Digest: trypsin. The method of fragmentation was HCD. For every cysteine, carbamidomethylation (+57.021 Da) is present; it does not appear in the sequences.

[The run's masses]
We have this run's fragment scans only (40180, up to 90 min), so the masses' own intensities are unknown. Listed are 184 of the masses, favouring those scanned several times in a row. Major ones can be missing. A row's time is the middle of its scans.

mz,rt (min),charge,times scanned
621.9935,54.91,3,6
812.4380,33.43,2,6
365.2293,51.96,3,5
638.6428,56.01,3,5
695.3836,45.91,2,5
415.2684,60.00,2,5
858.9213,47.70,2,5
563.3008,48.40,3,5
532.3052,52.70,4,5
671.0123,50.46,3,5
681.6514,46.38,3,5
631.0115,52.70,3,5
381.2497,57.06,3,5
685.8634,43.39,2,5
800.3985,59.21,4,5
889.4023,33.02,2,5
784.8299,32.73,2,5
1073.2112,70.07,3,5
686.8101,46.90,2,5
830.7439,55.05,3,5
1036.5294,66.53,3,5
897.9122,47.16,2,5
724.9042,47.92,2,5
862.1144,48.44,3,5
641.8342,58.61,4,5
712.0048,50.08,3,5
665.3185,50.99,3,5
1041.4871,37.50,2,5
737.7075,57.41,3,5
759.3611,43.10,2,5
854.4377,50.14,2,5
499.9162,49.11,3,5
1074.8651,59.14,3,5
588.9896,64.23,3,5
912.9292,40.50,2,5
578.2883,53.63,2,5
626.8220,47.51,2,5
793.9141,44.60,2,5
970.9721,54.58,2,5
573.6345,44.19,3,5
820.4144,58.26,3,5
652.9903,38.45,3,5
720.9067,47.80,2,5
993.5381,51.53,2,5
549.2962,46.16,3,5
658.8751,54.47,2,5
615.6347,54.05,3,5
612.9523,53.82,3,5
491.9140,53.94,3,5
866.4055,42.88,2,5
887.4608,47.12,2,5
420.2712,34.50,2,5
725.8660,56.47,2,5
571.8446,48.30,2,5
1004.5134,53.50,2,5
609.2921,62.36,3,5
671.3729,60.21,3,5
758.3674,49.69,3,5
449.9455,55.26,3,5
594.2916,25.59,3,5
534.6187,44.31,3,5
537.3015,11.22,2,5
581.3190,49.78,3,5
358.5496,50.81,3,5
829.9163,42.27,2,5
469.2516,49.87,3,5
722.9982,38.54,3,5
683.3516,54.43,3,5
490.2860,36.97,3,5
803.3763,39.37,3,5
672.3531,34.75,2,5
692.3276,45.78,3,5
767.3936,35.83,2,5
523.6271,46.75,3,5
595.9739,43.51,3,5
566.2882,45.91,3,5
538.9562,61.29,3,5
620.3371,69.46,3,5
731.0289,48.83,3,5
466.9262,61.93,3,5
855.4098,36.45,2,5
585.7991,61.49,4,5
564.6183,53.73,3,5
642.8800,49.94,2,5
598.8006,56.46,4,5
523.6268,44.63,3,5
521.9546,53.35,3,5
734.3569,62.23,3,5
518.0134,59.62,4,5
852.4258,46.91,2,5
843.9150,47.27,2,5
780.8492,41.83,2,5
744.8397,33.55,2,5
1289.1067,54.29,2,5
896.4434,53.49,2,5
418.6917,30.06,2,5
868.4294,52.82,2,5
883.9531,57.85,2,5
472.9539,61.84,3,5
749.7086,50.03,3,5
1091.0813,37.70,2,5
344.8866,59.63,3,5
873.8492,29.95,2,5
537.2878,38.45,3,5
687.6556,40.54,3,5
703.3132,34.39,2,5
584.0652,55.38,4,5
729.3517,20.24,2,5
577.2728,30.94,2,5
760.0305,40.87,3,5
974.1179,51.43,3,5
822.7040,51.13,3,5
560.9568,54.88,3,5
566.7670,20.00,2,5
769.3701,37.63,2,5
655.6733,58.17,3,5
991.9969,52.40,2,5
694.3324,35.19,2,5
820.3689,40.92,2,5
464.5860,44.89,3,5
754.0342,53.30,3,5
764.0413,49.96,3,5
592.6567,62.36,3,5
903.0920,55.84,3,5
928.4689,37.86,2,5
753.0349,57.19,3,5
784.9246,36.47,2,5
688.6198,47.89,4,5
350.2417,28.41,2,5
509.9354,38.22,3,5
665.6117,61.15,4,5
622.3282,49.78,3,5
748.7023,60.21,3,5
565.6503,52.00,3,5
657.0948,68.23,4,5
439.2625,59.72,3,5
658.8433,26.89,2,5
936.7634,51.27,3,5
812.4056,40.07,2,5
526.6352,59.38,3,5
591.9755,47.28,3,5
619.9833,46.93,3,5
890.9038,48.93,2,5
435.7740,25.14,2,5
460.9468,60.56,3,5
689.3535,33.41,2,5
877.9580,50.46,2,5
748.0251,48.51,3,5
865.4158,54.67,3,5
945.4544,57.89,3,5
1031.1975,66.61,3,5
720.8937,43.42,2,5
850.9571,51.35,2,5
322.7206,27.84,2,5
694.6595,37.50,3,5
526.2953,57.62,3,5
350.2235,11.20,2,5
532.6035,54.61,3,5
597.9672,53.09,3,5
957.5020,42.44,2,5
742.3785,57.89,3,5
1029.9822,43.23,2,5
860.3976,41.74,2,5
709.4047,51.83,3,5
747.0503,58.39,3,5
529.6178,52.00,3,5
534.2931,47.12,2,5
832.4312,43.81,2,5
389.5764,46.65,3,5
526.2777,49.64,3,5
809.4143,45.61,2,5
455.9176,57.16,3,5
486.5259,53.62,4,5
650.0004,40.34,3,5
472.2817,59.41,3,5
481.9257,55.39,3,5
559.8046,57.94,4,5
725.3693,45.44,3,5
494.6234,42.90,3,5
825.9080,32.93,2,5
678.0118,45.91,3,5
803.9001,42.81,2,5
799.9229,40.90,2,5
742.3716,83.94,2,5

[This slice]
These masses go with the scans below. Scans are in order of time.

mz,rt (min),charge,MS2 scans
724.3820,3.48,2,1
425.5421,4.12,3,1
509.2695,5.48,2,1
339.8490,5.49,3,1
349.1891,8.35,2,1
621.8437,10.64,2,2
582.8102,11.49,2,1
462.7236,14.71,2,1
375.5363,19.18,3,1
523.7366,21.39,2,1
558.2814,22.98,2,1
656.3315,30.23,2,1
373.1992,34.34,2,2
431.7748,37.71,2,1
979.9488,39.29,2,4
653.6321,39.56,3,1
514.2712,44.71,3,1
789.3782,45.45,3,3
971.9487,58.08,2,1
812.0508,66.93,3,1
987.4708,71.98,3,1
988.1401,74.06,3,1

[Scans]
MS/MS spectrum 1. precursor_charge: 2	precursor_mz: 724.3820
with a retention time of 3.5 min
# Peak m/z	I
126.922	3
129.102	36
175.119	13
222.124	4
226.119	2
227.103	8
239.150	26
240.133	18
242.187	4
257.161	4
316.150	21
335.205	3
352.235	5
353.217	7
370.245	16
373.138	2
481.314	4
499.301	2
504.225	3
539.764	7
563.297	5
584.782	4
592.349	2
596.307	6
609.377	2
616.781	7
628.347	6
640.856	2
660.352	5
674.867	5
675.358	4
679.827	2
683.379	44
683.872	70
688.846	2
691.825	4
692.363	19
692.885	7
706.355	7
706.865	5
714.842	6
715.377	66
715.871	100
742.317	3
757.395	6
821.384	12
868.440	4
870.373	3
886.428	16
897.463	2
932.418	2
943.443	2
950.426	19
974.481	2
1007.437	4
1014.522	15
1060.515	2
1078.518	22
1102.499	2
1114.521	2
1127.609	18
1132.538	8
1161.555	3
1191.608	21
First choice: QKIKEEEM[+15.9949]QIR
ID confidence: 98%
Interpreted peaks: y1 at 175.119 | b2-H2O at 239.150 | b2-NH3 at 240.133 | int(KI) at 242.187 | b2 at 257.161 | b3-H2O at 352.235 | b3-NH3 at 353.217 | b3 at 370.245 | b4-NH3 at 481.314 | y4-CH4SO at 499.301 | y8++ at 539.764 | y4 at 563.297 | y9++ at 596.307 | b5-H2O at 609.377 | y10++ at 660.352 | precursor-H2O++ at 715.377 | precursor-NH3++ at 715.871 | y6 at 821.384 | b7-NH3 at 868.440 | y7-CH4SO at 886.428 | y7-H2O at 932.418 | y7 at 950.426 | y8-CH4SO at 1014.522 | y8-H2O at 1060.515 | y8 at 1078.518 | y9-CH4SO at 1127.609 | y9 at 1191.608

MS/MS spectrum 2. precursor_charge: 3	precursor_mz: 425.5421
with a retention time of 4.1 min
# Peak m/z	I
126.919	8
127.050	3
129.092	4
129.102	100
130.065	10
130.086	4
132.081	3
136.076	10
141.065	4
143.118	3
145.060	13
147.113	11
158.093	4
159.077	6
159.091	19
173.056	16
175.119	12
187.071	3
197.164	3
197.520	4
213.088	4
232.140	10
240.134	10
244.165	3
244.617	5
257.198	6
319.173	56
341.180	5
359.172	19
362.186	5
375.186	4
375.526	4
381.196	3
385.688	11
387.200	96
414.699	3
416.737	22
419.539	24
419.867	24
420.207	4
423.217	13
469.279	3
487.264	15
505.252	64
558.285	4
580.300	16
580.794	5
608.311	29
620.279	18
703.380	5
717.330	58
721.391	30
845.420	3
First choice: DGEKKPDWSGR
ID confidence: 99%
Interpreted peaks: a2 at 145.060 | y1-NH3 at 158.093 | int(GE-CO) at 159.077 | W immonium at 159.091 | b2 at 173.056 | y1 at 175.119 | int(GE) at 187.071 | int(PD) at 213.088 | y2 at 232.140 | y4-NH3++ at 244.617 | int(KK) at 257.198 | y3 at 319.173 | int(KPD) at 341.180 | y6++ at 359.172 | b7++ at 385.688 | y10+++ at 387.200 | y7-NH3++ at 414.699 | precursor-H2O+++ at 419.539 | precursor-NH3+++ at 419.867 | y7++ at 423.217 | int(KKPD) at 469.279 | y8++ at 487.264 | y4 at 505.252 | b5 at 558.285 | y10++ at 580.300 | y5 at 620.279 | y6 at 717.330 | y7 at 845.420

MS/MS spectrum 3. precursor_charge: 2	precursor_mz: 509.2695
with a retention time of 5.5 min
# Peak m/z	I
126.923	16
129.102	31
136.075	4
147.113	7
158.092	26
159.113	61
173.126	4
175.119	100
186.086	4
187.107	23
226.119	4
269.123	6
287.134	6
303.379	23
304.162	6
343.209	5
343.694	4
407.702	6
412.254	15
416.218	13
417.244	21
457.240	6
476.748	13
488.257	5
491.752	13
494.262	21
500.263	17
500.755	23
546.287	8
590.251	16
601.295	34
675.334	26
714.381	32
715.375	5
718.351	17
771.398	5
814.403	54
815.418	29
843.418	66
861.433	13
First choice: SVREEIER
ID confidence: 99%
Interpreted peaks: y1-NH3 at 158.092 | a2 at 159.113 | y1 at 175.119 | b2 at 187.107 | y2-NH3 at 287.134 | y2 at 304.162 | b3 at 343.209 | y6-NH3++ at 407.702 | y6++ at 416.218 | y3 at 417.244 | y7-NH3++ at 457.240 | precursor-H2O++ at 500.263 | precursor-NH3++ at 500.755 | y4 at 546.287 | b5 at 601.295 | y5 at 675.334 | b6 at 714.381 | y6-NH3 at 814.403 | b7 at 843.418

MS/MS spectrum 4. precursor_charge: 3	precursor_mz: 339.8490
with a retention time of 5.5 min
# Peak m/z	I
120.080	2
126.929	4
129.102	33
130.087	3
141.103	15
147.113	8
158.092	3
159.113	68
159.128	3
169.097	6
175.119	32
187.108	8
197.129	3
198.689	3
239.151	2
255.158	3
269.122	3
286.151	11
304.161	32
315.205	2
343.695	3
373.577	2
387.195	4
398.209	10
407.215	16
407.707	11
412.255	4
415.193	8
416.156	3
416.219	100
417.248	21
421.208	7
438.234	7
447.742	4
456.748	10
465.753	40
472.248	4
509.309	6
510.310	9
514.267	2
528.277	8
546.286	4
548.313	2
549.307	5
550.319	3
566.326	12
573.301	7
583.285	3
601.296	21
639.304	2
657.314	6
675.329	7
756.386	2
The same neutral mass as scan 3, at another charge and at about the same time. Recurring here: scan 3's b2, b5, y1, y2, y3, y4, y5 and y6++.
First choice: SVREEIER
ID confidence: 99%
Interpreted peaks: y1-NH3 at 158.092 | a2 at 159.113 | b2-H2O at 169.097 | y1 at 175.119 | b2 at 187.108 | y2-H2O at 286.151 | y2 at 304.161 | y6-H2O++ at 407.215 | y6-NH3++ at 407.707 | int(REE) at 415.193 | y6++ at 416.219 | y3 at 417.248 | y7-H2O++ at 456.748 | y7++ at 465.753 | b4 at 472.248 | y4-H2O at 528.277 | y4 at 546.286 | a5 at 573.301 | b5-H2O at 583.285 | b5 at 601.296 | y5-H2O at 657.314 | y5 at 675.329

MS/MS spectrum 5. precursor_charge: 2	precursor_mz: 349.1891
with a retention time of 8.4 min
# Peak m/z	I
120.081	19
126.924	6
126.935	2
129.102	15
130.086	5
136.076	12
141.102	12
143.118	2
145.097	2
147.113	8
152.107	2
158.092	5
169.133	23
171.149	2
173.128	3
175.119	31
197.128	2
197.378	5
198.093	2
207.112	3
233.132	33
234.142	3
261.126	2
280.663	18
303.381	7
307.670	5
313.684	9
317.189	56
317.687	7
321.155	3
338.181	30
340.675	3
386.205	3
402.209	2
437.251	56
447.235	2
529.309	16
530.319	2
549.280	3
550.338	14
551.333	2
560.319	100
First choice: unknown

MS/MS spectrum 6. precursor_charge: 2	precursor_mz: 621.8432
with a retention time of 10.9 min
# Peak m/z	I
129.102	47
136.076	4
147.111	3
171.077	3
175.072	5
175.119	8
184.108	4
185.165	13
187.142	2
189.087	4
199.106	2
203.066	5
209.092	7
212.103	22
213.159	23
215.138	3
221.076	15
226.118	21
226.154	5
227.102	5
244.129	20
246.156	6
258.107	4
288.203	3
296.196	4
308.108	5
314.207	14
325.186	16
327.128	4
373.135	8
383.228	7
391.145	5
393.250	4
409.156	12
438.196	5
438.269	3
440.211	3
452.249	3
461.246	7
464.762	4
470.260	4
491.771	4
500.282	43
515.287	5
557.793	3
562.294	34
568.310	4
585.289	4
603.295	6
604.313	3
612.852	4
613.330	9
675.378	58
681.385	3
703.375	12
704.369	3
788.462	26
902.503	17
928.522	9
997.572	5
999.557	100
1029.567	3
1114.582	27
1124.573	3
First choice: KDPNIITNTAR
ID confidence: 99%
Interpreted peaks: y1 at 175.119 | int(PN-CO) at 184.108 | int(IT-CO) at 187.142 | int(PN) at 212.103 | int(IT) at 215.138 | b2-H2O at 226.118 | b2-NH3 at 227.102 | b2 at 244.129 | y2 at 246.156 | int(PNI) at 325.186 | int(DPN) at 327.128 | b4-NH3 at 438.196 | int(PNII) at 438.269 | int(DPNI) at 440.211 | y4 at 461.246 | y9-NH3++ at 491.771 | y9++ at 500.282 | y10++ at 557.793 | y5 at 562.294 | b5 at 568.310 | precursor-NH3++ at 613.330 | y6 at 675.378 | y7 at 788.462 | y8 at 902.503 | y9 at 999.557 | y10 at 1114.582

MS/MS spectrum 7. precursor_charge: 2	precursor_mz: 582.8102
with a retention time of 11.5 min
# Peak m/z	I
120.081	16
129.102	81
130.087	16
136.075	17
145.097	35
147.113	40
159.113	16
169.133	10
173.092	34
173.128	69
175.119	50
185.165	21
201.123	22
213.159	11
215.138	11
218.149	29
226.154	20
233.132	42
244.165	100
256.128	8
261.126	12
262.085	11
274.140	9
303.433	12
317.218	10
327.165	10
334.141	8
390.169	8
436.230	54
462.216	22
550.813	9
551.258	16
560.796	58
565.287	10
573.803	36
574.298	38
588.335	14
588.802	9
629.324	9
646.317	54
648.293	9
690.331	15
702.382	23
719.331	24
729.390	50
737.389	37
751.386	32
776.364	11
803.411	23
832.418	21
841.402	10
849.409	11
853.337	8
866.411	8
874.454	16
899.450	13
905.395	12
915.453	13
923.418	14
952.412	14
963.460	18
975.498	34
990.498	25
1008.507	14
First choice: TATAIRDFNR
ID confidence: 85%
Interpreted peaks: F immonium at 120.081 | a2 at 145.097 | b2 at 173.092 | y1 at 175.119 | b3-H2O at 256.128 | b3 at 274.140 | b4-H2O at 327.165 | y3 at 436.230 | y4 at 551.258 | precursor-H2O++ at 573.803 | precursor-NH3++ at 574.298 | y5-NH3 at 690.331 | b7 at 729.390 | y6-NH3 at 803.411 | y7-NH3 at 874.454 | y8-NH3 at 975.498 | b9 at 990.498

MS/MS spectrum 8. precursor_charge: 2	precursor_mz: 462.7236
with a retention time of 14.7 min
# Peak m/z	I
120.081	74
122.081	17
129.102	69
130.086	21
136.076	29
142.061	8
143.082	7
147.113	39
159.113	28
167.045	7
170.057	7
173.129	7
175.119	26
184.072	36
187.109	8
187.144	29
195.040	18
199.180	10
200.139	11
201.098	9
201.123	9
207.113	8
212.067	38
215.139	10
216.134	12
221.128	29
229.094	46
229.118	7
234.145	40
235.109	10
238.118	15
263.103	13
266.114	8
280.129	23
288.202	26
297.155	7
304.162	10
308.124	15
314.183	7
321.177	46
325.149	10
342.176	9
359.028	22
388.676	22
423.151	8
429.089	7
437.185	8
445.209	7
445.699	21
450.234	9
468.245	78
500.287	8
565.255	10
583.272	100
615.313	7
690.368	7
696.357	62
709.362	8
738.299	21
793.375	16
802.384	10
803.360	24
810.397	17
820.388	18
First choice: NNLDFSSK
ID confidence: 99%
Interpreted peaks: F immonium at 120.081 | y1-H2O at 129.102 | y1-NH3 at 130.086 | y1 at 147.113 | a2 at 201.098 | int(LD-CO) at 201.123 | int(FS-CO) at 207.113 | b2-NH3 at 212.067 | y2-H2O at 216.134 | b2 at 229.094 | int(LD) at 229.118 | y2 at 234.145 | int(FS) at 235.109 | int(DF) at 263.103 | a3 at 314.183 | y3 at 321.177 | b3-NH3 at 325.149 | b3 at 342.176 | y4-H2O at 450.234 | y4 at 468.245 | y5 at 583.272 | y6 at 696.357 | y7-NH3 at 793.375 | y7 at 810.397

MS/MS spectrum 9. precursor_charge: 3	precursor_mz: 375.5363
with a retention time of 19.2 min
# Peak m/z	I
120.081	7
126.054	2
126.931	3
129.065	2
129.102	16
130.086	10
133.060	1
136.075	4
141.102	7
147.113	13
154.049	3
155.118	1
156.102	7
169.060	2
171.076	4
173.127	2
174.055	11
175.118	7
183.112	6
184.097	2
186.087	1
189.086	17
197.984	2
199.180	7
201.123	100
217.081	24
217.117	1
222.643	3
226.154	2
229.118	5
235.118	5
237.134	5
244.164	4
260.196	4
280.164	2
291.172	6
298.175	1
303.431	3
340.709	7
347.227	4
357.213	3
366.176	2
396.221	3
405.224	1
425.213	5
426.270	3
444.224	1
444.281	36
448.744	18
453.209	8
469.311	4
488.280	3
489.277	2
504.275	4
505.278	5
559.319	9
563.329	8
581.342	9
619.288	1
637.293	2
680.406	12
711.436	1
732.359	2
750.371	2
First choice: DISEVHPSIK
ID confidence: 99%
Interpreted peaks: y1-H2O at 129.102 | y1-NH3 at 130.086 | y1 at 147.113 | int(SE-CO) at 189.086 | a2 at 201.123 | int(SE) at 217.081 | y4++ at 222.643 | b2 at 229.118 | int(HP) at 235.118 | int(VH) at 237.134 | y2 at 260.196 | int(PSI-H2O) at 280.164 | y5++ at 291.172 | int(PSI) at 298.175 | y6++ at 340.709 | y3 at 347.227 | int(EVH) at 366.176 | y7-H2O++ at 396.221 | y7++ at 405.224 | y4-H2O at 426.270 | y4 at 444.281 | y8++ at 448.744 | int(SEVH) at 453.209 | y5-H2O at 563.329 | y5 at 581.342 | y6 at 680.406

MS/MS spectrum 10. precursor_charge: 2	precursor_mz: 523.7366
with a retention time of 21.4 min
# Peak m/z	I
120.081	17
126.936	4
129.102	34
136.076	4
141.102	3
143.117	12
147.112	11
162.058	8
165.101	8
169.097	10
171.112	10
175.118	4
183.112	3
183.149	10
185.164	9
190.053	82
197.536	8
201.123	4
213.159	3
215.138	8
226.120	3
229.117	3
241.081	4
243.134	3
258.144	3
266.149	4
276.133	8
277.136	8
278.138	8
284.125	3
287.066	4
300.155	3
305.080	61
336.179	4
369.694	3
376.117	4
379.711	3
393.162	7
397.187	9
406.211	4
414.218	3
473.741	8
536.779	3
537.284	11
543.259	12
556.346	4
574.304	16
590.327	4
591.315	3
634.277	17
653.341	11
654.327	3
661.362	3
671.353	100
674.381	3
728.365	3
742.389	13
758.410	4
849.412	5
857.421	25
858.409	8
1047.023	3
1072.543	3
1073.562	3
First choice: [+42.0106]-M[+15.9949]DAPPAMQK
ID confidence: 99%
Interpreted peaks: y1-H2O at 129.102 | int(AP-CO) at 141.102 | y1 at 147.112 | a1 at 162.058 | int(AP) at 169.097 | b1 at 190.053 | b2-CH4SO at 241.081 | y2-NH3 at 258.144 | int(APP) at 266.149 | int(DAP) at 284.125 | b2-H2O at 287.066 | b2 at 305.080 | y6++ at 336.179 | b3 at 376.117 | int(PPAM) at 397.187 | y3 at 406.211 | y5 at 574.304 | y6-NH3 at 654.327 | y6 at 671.353 | y7 at 742.389 | y8 at 857.421

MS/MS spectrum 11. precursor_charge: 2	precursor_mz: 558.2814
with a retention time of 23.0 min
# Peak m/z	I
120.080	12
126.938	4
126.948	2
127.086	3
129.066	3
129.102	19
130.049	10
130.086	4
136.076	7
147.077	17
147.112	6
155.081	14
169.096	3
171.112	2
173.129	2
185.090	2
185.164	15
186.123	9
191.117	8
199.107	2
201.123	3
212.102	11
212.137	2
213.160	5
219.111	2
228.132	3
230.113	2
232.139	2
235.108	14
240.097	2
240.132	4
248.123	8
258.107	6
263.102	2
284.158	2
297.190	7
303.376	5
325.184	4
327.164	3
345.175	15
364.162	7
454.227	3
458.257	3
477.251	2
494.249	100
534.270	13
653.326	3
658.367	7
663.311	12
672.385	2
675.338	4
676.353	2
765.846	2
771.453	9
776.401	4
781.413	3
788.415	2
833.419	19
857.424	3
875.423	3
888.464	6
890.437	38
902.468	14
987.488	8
First choice: GAPGGLEGLGCK
ID confidence: 99%
Interpreted peaks: int(PG-CO) at 127.086 | b2 at 129.066 | y1-H2O at 129.102 | y1-NH3 at 130.086 | y1 at 147.112 | int(PG) at 155.081 | int(AP) at 169.096 | int(GL) at 171.112 | int(PGG) at 212.102 | int(GGL) at 228.132 | int(PGGL) at 325.184 | y3 at 364.162 | int(PGGLE) at 454.227 | y4 at 477.251 | y10++ at 494.249 | y5 at 534.270 | y6 at 663.311 | y7 at 776.401 | y8 at 833.419 | y9 at 890.437 | y10 at 987.488

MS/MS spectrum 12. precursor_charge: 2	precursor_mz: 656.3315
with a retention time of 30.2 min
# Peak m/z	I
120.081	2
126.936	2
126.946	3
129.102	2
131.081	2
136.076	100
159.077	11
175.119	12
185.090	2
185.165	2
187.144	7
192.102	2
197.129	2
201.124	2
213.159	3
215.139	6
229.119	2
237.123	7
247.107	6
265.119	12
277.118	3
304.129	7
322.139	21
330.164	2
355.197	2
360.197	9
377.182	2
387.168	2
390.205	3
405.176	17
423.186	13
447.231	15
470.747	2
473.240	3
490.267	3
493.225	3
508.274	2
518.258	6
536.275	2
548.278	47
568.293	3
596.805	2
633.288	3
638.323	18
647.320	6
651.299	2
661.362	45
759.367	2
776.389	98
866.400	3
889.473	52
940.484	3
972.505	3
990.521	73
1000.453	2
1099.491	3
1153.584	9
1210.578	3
First choice: TGYTLDITSGQR
ID confidence: 99%
Interpreted peaks: a2 at 131.081 | Y immonium at 136.076 | b2 at 159.077 | y1 at 175.119 | int(TL-CO) at 187.144 | int(TL-H2O) at 197.129 | int(LD-CO) at 201.124 | int(TL) at 215.139 | int(LD) at 229.119 | int(YT-CO) at 237.123 | int(YT-H2O) at 247.107 | int(YT) at 265.119 | b3-H2O at 304.129 | b3 at 322.139 | int(TLD) at 330.164 | y3 at 360.197 | b4-H2O at 405.176 | b4 at 423.186 | y4 at 447.231 | int(YTLD) at 493.225 | a5 at 508.274 | b5-H2O at 518.258 | b5 at 536.275 | y5 at 548.278 | y10-H2O++ at 568.293 | y11-H2O++ at 596.805 | b6-H2O at 633.288 | precursor-H2O++ at 647.320 | b6 at 651.299 | y6 at 661.362 | y7-NH3 at 759.367 | y7 at 776.389 | y8 at 889.473 | y9-H2O at 972.505 | y9 at 990.521 | y10 at 1153.584

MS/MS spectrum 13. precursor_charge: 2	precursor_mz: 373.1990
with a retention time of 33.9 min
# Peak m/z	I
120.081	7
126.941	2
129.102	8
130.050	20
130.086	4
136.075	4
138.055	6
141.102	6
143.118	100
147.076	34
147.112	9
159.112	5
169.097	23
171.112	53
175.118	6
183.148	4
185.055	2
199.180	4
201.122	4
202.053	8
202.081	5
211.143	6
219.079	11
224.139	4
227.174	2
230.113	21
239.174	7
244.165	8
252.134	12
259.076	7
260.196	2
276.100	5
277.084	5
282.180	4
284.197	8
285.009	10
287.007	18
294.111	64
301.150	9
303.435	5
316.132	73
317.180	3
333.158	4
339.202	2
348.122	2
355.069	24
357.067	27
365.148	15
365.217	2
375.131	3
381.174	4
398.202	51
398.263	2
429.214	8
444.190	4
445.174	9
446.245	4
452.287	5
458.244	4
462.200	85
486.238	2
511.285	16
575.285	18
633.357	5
First choice: GLIPAM[+15.9949]Q
ID confidence: 99%
Interpreted peaks: y1-NH3 at 130.050 | int(PA-CO) at 141.102 | a2 at 143.118 | y1 at 147.076 | int(PA) at 169.097 | b2 at 171.112 | int(IP-CO) at 183.148 | int(LI-CO) at 199.180 | int(IP) at 211.143 | int(AM[+15.9949]) at 219.079 | int(LI) at 227.174 | y2-CH4SO at 230.113 | y2-H2O at 276.100 | y2-NH3 at 277.084 | int(IPA) at 282.180 | b3 at 284.197 | y2 at 294.111 | y3-CH4SO at 301.150 | int(PAM[+15.9949]) at 316.132 | y3-NH3 at 348.122 | y3 at 365.148 | y4-CH4SO at 398.202 | int(IPAM[+15.9949]) at 429.214 | y4-H2O at 444.190 | y4-NH3 at 445.174 | b5 at 452.287 | y4 at 462.200 | y5-CH4SO at 511.285 | y5 at 575.285

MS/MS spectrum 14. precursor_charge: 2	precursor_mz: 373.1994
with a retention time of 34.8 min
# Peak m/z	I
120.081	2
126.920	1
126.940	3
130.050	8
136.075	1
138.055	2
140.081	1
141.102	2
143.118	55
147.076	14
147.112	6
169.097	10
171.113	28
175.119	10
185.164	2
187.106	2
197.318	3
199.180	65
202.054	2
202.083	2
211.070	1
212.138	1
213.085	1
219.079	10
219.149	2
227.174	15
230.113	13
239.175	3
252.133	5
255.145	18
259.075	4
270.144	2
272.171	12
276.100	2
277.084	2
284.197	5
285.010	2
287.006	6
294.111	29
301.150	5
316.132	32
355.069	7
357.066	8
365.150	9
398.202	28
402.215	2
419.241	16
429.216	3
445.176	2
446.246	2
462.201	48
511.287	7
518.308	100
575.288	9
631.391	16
The same precursor as scan 13. The peaks in common include that scan's b2, b3, y1, y2, y3, y4 and y5.
First choice: GLIPAM[+15.9949]Q
ID confidence: 99%
Interpreted peaks: y1-NH3 at 130.050 | a2 at 143.118 | y1 at 147.076 | b2 at 171.113 | y2-CH4SO at 230.113 | y2-H2O at 276.100 | y2-NH3 at 277.084 | b3 at 284.197 | y2 at 294.111 | y3-CH4SO at 301.150 | int(PAM[+15.9949]) at 316.132 | y3 at 365.150 | y4-CH4SO at 398.202 | int(IPAM[+15.9949]) at 429.216 | y4-NH3 at 445.176 | y4 at 462.201 | y5-CH4SO at 511.287 | y5 at 575.288

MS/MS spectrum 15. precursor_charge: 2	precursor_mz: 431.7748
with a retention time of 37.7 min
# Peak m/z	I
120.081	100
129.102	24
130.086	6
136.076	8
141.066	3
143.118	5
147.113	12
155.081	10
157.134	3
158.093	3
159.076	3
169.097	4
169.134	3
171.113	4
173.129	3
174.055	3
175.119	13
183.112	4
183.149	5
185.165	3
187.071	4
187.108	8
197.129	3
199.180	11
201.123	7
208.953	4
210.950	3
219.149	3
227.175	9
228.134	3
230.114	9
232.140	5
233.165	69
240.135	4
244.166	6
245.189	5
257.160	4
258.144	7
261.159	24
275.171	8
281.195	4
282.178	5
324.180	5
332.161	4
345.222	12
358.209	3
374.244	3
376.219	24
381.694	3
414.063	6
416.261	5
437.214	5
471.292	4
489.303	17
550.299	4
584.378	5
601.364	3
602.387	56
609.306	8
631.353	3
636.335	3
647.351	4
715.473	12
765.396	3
First choice: FLLLTQK
ID confidence: 95%
Interpreted peaks: F immonium at 120.081 | y1-H2O at 129.102 | y1-NH3 at 130.086 | y1 at 147.113 | int(LL-CO) at 199.180 | int(LL) at 227.175 | int(TQ) at 230.114 | a2 at 233.165 | y2-H2O at 257.160 | y2-NH3 at 258.144 | b2 at 261.159 | y2 at 275.171 | y3-H2O at 358.209 | b3 at 374.244 | y3 at 376.219 | y4-H2O at 471.292 | y4 at 489.303 | y5-H2O at 584.378 | y5 at 602.387 | y6 at 715.473

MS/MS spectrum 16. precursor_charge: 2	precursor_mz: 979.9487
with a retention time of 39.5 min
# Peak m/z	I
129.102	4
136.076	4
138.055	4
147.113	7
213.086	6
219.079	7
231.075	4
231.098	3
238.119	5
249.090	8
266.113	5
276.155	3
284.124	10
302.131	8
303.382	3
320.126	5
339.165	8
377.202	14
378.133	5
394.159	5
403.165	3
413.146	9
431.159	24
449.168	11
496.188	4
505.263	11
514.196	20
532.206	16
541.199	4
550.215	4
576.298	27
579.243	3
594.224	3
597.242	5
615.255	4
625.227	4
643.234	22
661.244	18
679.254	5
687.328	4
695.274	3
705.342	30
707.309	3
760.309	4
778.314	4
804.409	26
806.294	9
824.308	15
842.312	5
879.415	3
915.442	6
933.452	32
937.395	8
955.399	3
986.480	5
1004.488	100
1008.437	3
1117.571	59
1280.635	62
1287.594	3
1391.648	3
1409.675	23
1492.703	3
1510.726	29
First choice: ETAM[+15.9949]TEYIAEVEAQTEK
ID confidence: 99%
Interpreted peaks: y1-H2O at 129.102 | Y immonium at 136.076 | y1 at 147.113 | b2-H2O at 213.086 | int(AM[+15.9949]) at 219.079 | b2 at 231.098 | int(M[+15.9949]T) at 249.090 | y2 at 276.155 | b3-H2O at 284.124 | b3 at 302.131 | int(TAM[+15.9949]) at 320.126 | y3 at 377.202 | int(M[+15.9949]TE) at 378.133 | int(TEY) at 394.159 | b4-H2O at 431.159 | b4 at 449.168 | y4 at 505.263 | b5-H2O at 532.206 | int(M[+15.9949]TEY) at 541.199 | b5 at 550.215 | y5 at 576.298 | b6-H2O at 661.244 | b6 at 679.254 | y6-H2O at 687.328 | y6 at 705.342 | y7 at 804.409 | b7-H2O at 824.308 | y8 at 933.452 | b8-H2O at 937.395 | b8 at 955.399 | y9-H2O at 986.480 | y9 at 1004.488 | b9-H2O at 1008.437 | y10 at 1117.571 | y11 at 1280.635 | y12 at 1409.675 | y13-H2O at 1492.703 | y13 at 1510.726

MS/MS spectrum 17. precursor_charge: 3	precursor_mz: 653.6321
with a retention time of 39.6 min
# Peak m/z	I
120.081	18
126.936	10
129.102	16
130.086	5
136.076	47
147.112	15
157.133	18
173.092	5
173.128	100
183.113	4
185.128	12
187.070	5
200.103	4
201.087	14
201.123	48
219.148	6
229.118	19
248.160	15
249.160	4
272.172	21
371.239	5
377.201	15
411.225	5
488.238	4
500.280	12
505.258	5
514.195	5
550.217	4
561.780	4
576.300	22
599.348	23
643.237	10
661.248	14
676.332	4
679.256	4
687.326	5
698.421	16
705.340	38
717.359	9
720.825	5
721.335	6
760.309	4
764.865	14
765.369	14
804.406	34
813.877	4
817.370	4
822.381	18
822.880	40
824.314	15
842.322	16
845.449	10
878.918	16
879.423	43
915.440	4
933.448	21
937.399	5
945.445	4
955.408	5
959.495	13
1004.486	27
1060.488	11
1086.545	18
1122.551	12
Same neutral mass as scan 16, in a different charge state and at about the same time. Shared peaks include scan 16's y1, y3, y4, y5, y6, y7, y8 and y9.
First choice: ETAM[+15.9949]TEYIAEVEAQTEK
ID confidence: 98%
Interpreted peaks: y1-H2O at 129.102 | y1-NH3 at 130.086 | Y immonium at 136.076 | y1 at 147.112 | y3 at 377.201 | y4-NH3 at 488.238 | y4 at 505.258 | b5 at 550.217 | y5 at 576.300 | b6-H2O at 661.248 | b6 at 679.256 | y6-H2O at 687.326 | y6 at 705.340 | y7 at 804.406 | b7-H2O at 824.314 | b7 at 842.322 | y8 at 933.448 | b8-H2O at 937.399 | b8 at 955.408 | y9 at 1004.486

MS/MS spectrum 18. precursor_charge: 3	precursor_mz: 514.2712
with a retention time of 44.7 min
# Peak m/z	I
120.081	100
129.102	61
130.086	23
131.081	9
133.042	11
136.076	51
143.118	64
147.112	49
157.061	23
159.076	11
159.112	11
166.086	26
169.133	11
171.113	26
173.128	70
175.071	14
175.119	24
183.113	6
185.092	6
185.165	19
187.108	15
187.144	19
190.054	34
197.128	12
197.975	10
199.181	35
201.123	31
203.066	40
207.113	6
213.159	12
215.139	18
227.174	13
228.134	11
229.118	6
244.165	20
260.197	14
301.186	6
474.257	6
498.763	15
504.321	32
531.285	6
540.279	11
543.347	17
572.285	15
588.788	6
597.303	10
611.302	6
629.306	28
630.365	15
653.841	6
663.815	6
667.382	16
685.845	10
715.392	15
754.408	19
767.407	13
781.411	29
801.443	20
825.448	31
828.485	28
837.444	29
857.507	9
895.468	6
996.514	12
First choice: GIINM[+15.9949]TGAHVELNR
ID confidence: 90%
Interpreted peaks: a2 at 143.118 | b2 at 171.113 | y1 at 175.119 | y9++ at 498.763 | y4 at 531.285 | y10-CH4SO++ at 540.279 | y10++ at 572.285 | y11-CH4SO++ at 597.303 | y11++ at 629.306 | y5 at 630.365 | y12-CH4SO++ at 653.841 | y12++ at 685.845 | y6 at 767.407 | y8 at 895.468 | y9 at 996.514

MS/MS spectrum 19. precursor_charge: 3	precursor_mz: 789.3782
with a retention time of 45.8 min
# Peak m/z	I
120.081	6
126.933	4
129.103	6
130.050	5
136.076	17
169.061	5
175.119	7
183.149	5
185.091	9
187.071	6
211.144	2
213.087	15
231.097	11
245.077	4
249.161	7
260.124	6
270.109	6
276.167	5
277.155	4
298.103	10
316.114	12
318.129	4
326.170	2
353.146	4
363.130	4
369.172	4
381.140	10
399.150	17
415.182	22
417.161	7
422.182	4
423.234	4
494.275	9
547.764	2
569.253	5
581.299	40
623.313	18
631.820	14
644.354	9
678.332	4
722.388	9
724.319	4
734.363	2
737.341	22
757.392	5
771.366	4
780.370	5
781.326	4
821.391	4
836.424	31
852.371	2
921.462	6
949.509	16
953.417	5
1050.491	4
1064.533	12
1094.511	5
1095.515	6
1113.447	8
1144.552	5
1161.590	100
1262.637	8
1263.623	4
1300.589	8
First choice: unassigned

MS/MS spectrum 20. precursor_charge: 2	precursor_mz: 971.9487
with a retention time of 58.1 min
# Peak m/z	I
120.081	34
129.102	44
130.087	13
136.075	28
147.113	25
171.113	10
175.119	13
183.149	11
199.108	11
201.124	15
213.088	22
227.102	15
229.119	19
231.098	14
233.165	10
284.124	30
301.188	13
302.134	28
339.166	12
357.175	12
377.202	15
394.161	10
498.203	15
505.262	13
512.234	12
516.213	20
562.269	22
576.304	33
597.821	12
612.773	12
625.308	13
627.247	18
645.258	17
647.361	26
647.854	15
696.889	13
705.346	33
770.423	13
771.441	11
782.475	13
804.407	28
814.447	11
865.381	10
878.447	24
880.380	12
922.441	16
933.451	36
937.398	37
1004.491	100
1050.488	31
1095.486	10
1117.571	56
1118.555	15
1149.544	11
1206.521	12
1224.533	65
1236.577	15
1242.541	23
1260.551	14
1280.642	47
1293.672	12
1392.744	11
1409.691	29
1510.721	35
Relative to scan 17, this peptide measures about 15.99 Da lighter. Shared peaks include scan 17's y1, y3, y4, y5, y6, y7, y8 and y9.
First choice: ETAMTEYIAEVEAQTEK
ID confidence: 99%
Interpreted peaks: y1-H2O at 129.102 | y1-NH3 at 130.087 | Y immonium at 136.075 | y1 at 147.113 | int(EV-CO) at 201.124 | b2-H2O at 213.088 | int(EV) at 229.119 | b2 at 231.098 | b3-H2O at 284.124 | b3 at 302.134 | y3 at 377.202 | int(TEY) at 394.161 | y4 at 505.262 | b5-H2O at 516.213 | y5 at 576.304 | b6-H2O at 645.258 | y6 at 705.346 | y7 at 804.407 | y8 at 933.451 | y9 at 1004.491 | y10 at 1117.571 | y11 at 1280.642 | y12 at 1409.691 | y13 at 1510.721

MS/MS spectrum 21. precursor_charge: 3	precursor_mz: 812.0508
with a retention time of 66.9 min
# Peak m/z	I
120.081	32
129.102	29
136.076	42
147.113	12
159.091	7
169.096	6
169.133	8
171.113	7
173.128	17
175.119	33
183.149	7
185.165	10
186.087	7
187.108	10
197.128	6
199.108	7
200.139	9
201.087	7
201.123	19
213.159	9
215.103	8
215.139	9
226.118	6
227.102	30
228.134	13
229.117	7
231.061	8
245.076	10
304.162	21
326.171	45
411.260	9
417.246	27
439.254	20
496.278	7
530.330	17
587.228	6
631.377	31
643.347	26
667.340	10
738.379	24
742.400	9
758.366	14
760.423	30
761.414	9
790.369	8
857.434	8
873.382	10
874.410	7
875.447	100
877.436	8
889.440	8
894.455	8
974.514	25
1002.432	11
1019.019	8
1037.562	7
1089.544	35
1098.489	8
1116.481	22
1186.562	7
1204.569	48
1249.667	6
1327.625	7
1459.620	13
First choice: PEVIGFDDENLDDVDETLIER picked at isotope +1
ID confidence: 99%
Interpreted peaks: F immonium at 120.081 | int(IG) at 171.113 | y1 at 175.119 | int(VI-CO) at 185.165 | int(DV-CO) at 187.108 | int(TL-H2O) at 197.128 | a2 at 199.108 | int(NL-CO) at 200.139 | int(EV-CO) at 201.123 | int(VI) at 213.159 | int(DV) at 215.103 | int(TL) at 215.139 | b2 at 227.102 | int(NL) at 228.134 | int(EV) at 229.117 | int(DD) at 231.061 | int(DE) at 245.076 | y2 at 304.162 | b3 at 326.171 | a4 at 411.260 | y3 at 417.246 | b4 at 439.254 | b5 at 496.278 | y4 at 530.330 | y5 at 631.377 | b6 at 643.347 | y6-H2O at 742.400 | b7 at 758.366 | y6 at 760.423 | y7-H2O at 857.434 | y7 at 875.447 | y8 at 974.514 | b9 at 1002.432 | y9 at 1089.544 | b10 at 1116.481 | y10-H2O at 1186.562 | y10 at 1204.569 | b13 at 1459.620

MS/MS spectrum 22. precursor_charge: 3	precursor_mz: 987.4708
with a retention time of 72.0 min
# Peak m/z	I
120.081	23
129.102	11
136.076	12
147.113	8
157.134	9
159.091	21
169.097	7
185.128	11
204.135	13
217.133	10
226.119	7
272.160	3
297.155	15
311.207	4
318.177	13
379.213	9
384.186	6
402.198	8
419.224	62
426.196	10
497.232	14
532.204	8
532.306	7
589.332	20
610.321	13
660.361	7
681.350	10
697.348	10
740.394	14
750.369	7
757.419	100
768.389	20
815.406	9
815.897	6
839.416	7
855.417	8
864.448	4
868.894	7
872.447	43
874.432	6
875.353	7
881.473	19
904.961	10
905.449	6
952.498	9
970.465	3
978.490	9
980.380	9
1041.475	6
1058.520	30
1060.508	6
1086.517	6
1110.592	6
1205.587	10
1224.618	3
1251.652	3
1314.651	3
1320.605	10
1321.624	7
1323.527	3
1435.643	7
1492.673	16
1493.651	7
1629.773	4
First choice: ALSPAQEAIAGTGGPFGDDFWDPAGITNGK
ID confidence: 99%
Interpreted peaks: F immonium at 120.081 | y1-H2O at 129.102 | y1 at 147.113 | a2 at 157.134 | W immonium at 159.091 | int(PA) at 169.097 | b2 at 185.128 | y2 at 204.135 | int(PAG) at 226.119 | b3 at 272.160 | int(PAQ) at 297.155 | y3 at 318.177 | y8++ at 379.213 | int(SPAQ) at 384.186 | y4-NH3 at 402.198 | y4 at 419.224 | int(PAQE) at 426.196 | int(PAQEA) at 497.232 | int(PFGDD) at 532.204 | y5 at 532.306 | y6 at 589.332 | int(PAQEAI) at 610.321 | y7 at 660.361 | b7 at 697.348 | y8-NH3 at 740.394 | b8-H2O at 750.369 | y8 at 757.419 | b8 at 768.389 | y9-NH3 at 855.417 | b9-NH3 at 864.448 | y16++ at 868.894 | y9 at 872.447 | b9 at 881.473 | b10 at 952.498 | y10 at 1058.520 | b12 at 1110.592 | y11 at 1205.587 | b14 at 1224.618 | y12 at 1320.605 | y13 at 1435.643 | y14 at 1492.673

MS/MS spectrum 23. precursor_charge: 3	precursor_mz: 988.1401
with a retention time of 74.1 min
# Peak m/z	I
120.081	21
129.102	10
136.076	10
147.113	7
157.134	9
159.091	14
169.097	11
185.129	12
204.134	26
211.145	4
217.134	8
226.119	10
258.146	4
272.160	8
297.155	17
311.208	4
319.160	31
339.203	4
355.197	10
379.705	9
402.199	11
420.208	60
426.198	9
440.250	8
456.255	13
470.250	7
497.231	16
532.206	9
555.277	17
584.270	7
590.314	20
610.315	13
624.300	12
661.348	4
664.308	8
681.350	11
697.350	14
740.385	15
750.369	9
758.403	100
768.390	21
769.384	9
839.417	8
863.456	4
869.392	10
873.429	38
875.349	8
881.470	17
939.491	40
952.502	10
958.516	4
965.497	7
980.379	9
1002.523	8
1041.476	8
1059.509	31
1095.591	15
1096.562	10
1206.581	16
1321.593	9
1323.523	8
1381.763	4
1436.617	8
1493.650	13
First choice: ALSPAQEAIAGTGGPFGDDFWDPAGITN[+0.9840]GK picked at isotope +1
ID confidence: 90%
Interpreted peaks: F immonium at 120.081 | y1-H2O at 129.102 | y1 at 147.113 | a2 at 157.134 | W immonium at 159.091 | int(PA) at 169.097 | b2 at 185.129 | y2 at 204.134 | int(PAG) at 226.119 | y5-H2O++ at 258.146 | b3 at 272.160 | int(PAQ) at 297.155 | y3 at 319.160 | int(PAGI) at 339.203 | y8++ at 379.705 | y4-H2O at 402.199 | y4 at 420.208 | int(PAQE) at 426.198 | b5 at 440.250 | int(PAQEA) at 497.231 | int(PFGDD) at 532.206 | int(PAGITN[+0.9840]) at 555.277 | y6 at 590.314 | int(PAQEAI) at 610.315 | y7 at 661.348 | b7 at 697.350 | y8-H2O at 740.385 | y8 at 758.403 | b8 at 768.390 | b9-H2O at 863.456 | y16++ at 869.392 | y9 at 873.429 | b9 at 881.470 | b10 at 952.502 | y10 at 1059.509 | y11 at 1206.581 | y12 at 1321.593 | y14 at 1493.650

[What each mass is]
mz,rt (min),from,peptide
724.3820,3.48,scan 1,QKIKEEEM[+15.9949]QIR
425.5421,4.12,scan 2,DGEKKPDWSGR
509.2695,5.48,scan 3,SVREEIER
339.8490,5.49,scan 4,SVREEIER
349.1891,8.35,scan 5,no label
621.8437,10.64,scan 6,KDPNIITNTAR
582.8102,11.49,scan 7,TATAIRDFNR
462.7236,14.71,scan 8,NNLDFSSK
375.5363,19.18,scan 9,DISEVHPSIK
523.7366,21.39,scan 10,[+42.0106]-M[+15.9949]DAPPAMQK
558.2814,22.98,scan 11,GAPGGLEGLGCK
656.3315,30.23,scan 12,TGYTLDITSGQR
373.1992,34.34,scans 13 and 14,GLIPAM[+15.9949]Q
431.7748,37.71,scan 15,FLLLTQK
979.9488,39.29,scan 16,ETAM[+15.9949]TEYIAEVEAQTEK
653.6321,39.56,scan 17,ETAM[+15.9949]TEYIAEVEAQTEK
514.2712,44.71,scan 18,GIINM[+15.9949]TGAHVELNR
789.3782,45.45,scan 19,no label
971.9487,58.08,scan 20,ETAMTEYIAEVEAQTEK
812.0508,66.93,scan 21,PEVIGFDDENLDDVDETLIER picked at isotope +1
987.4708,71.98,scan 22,ALSPAQEAIAGTGGPFGDDFWDPAGITNGK
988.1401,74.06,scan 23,ALSPAQEAIAGTGGPFGDDFWDPAGITN[+0.9840]GK picked at isotope +1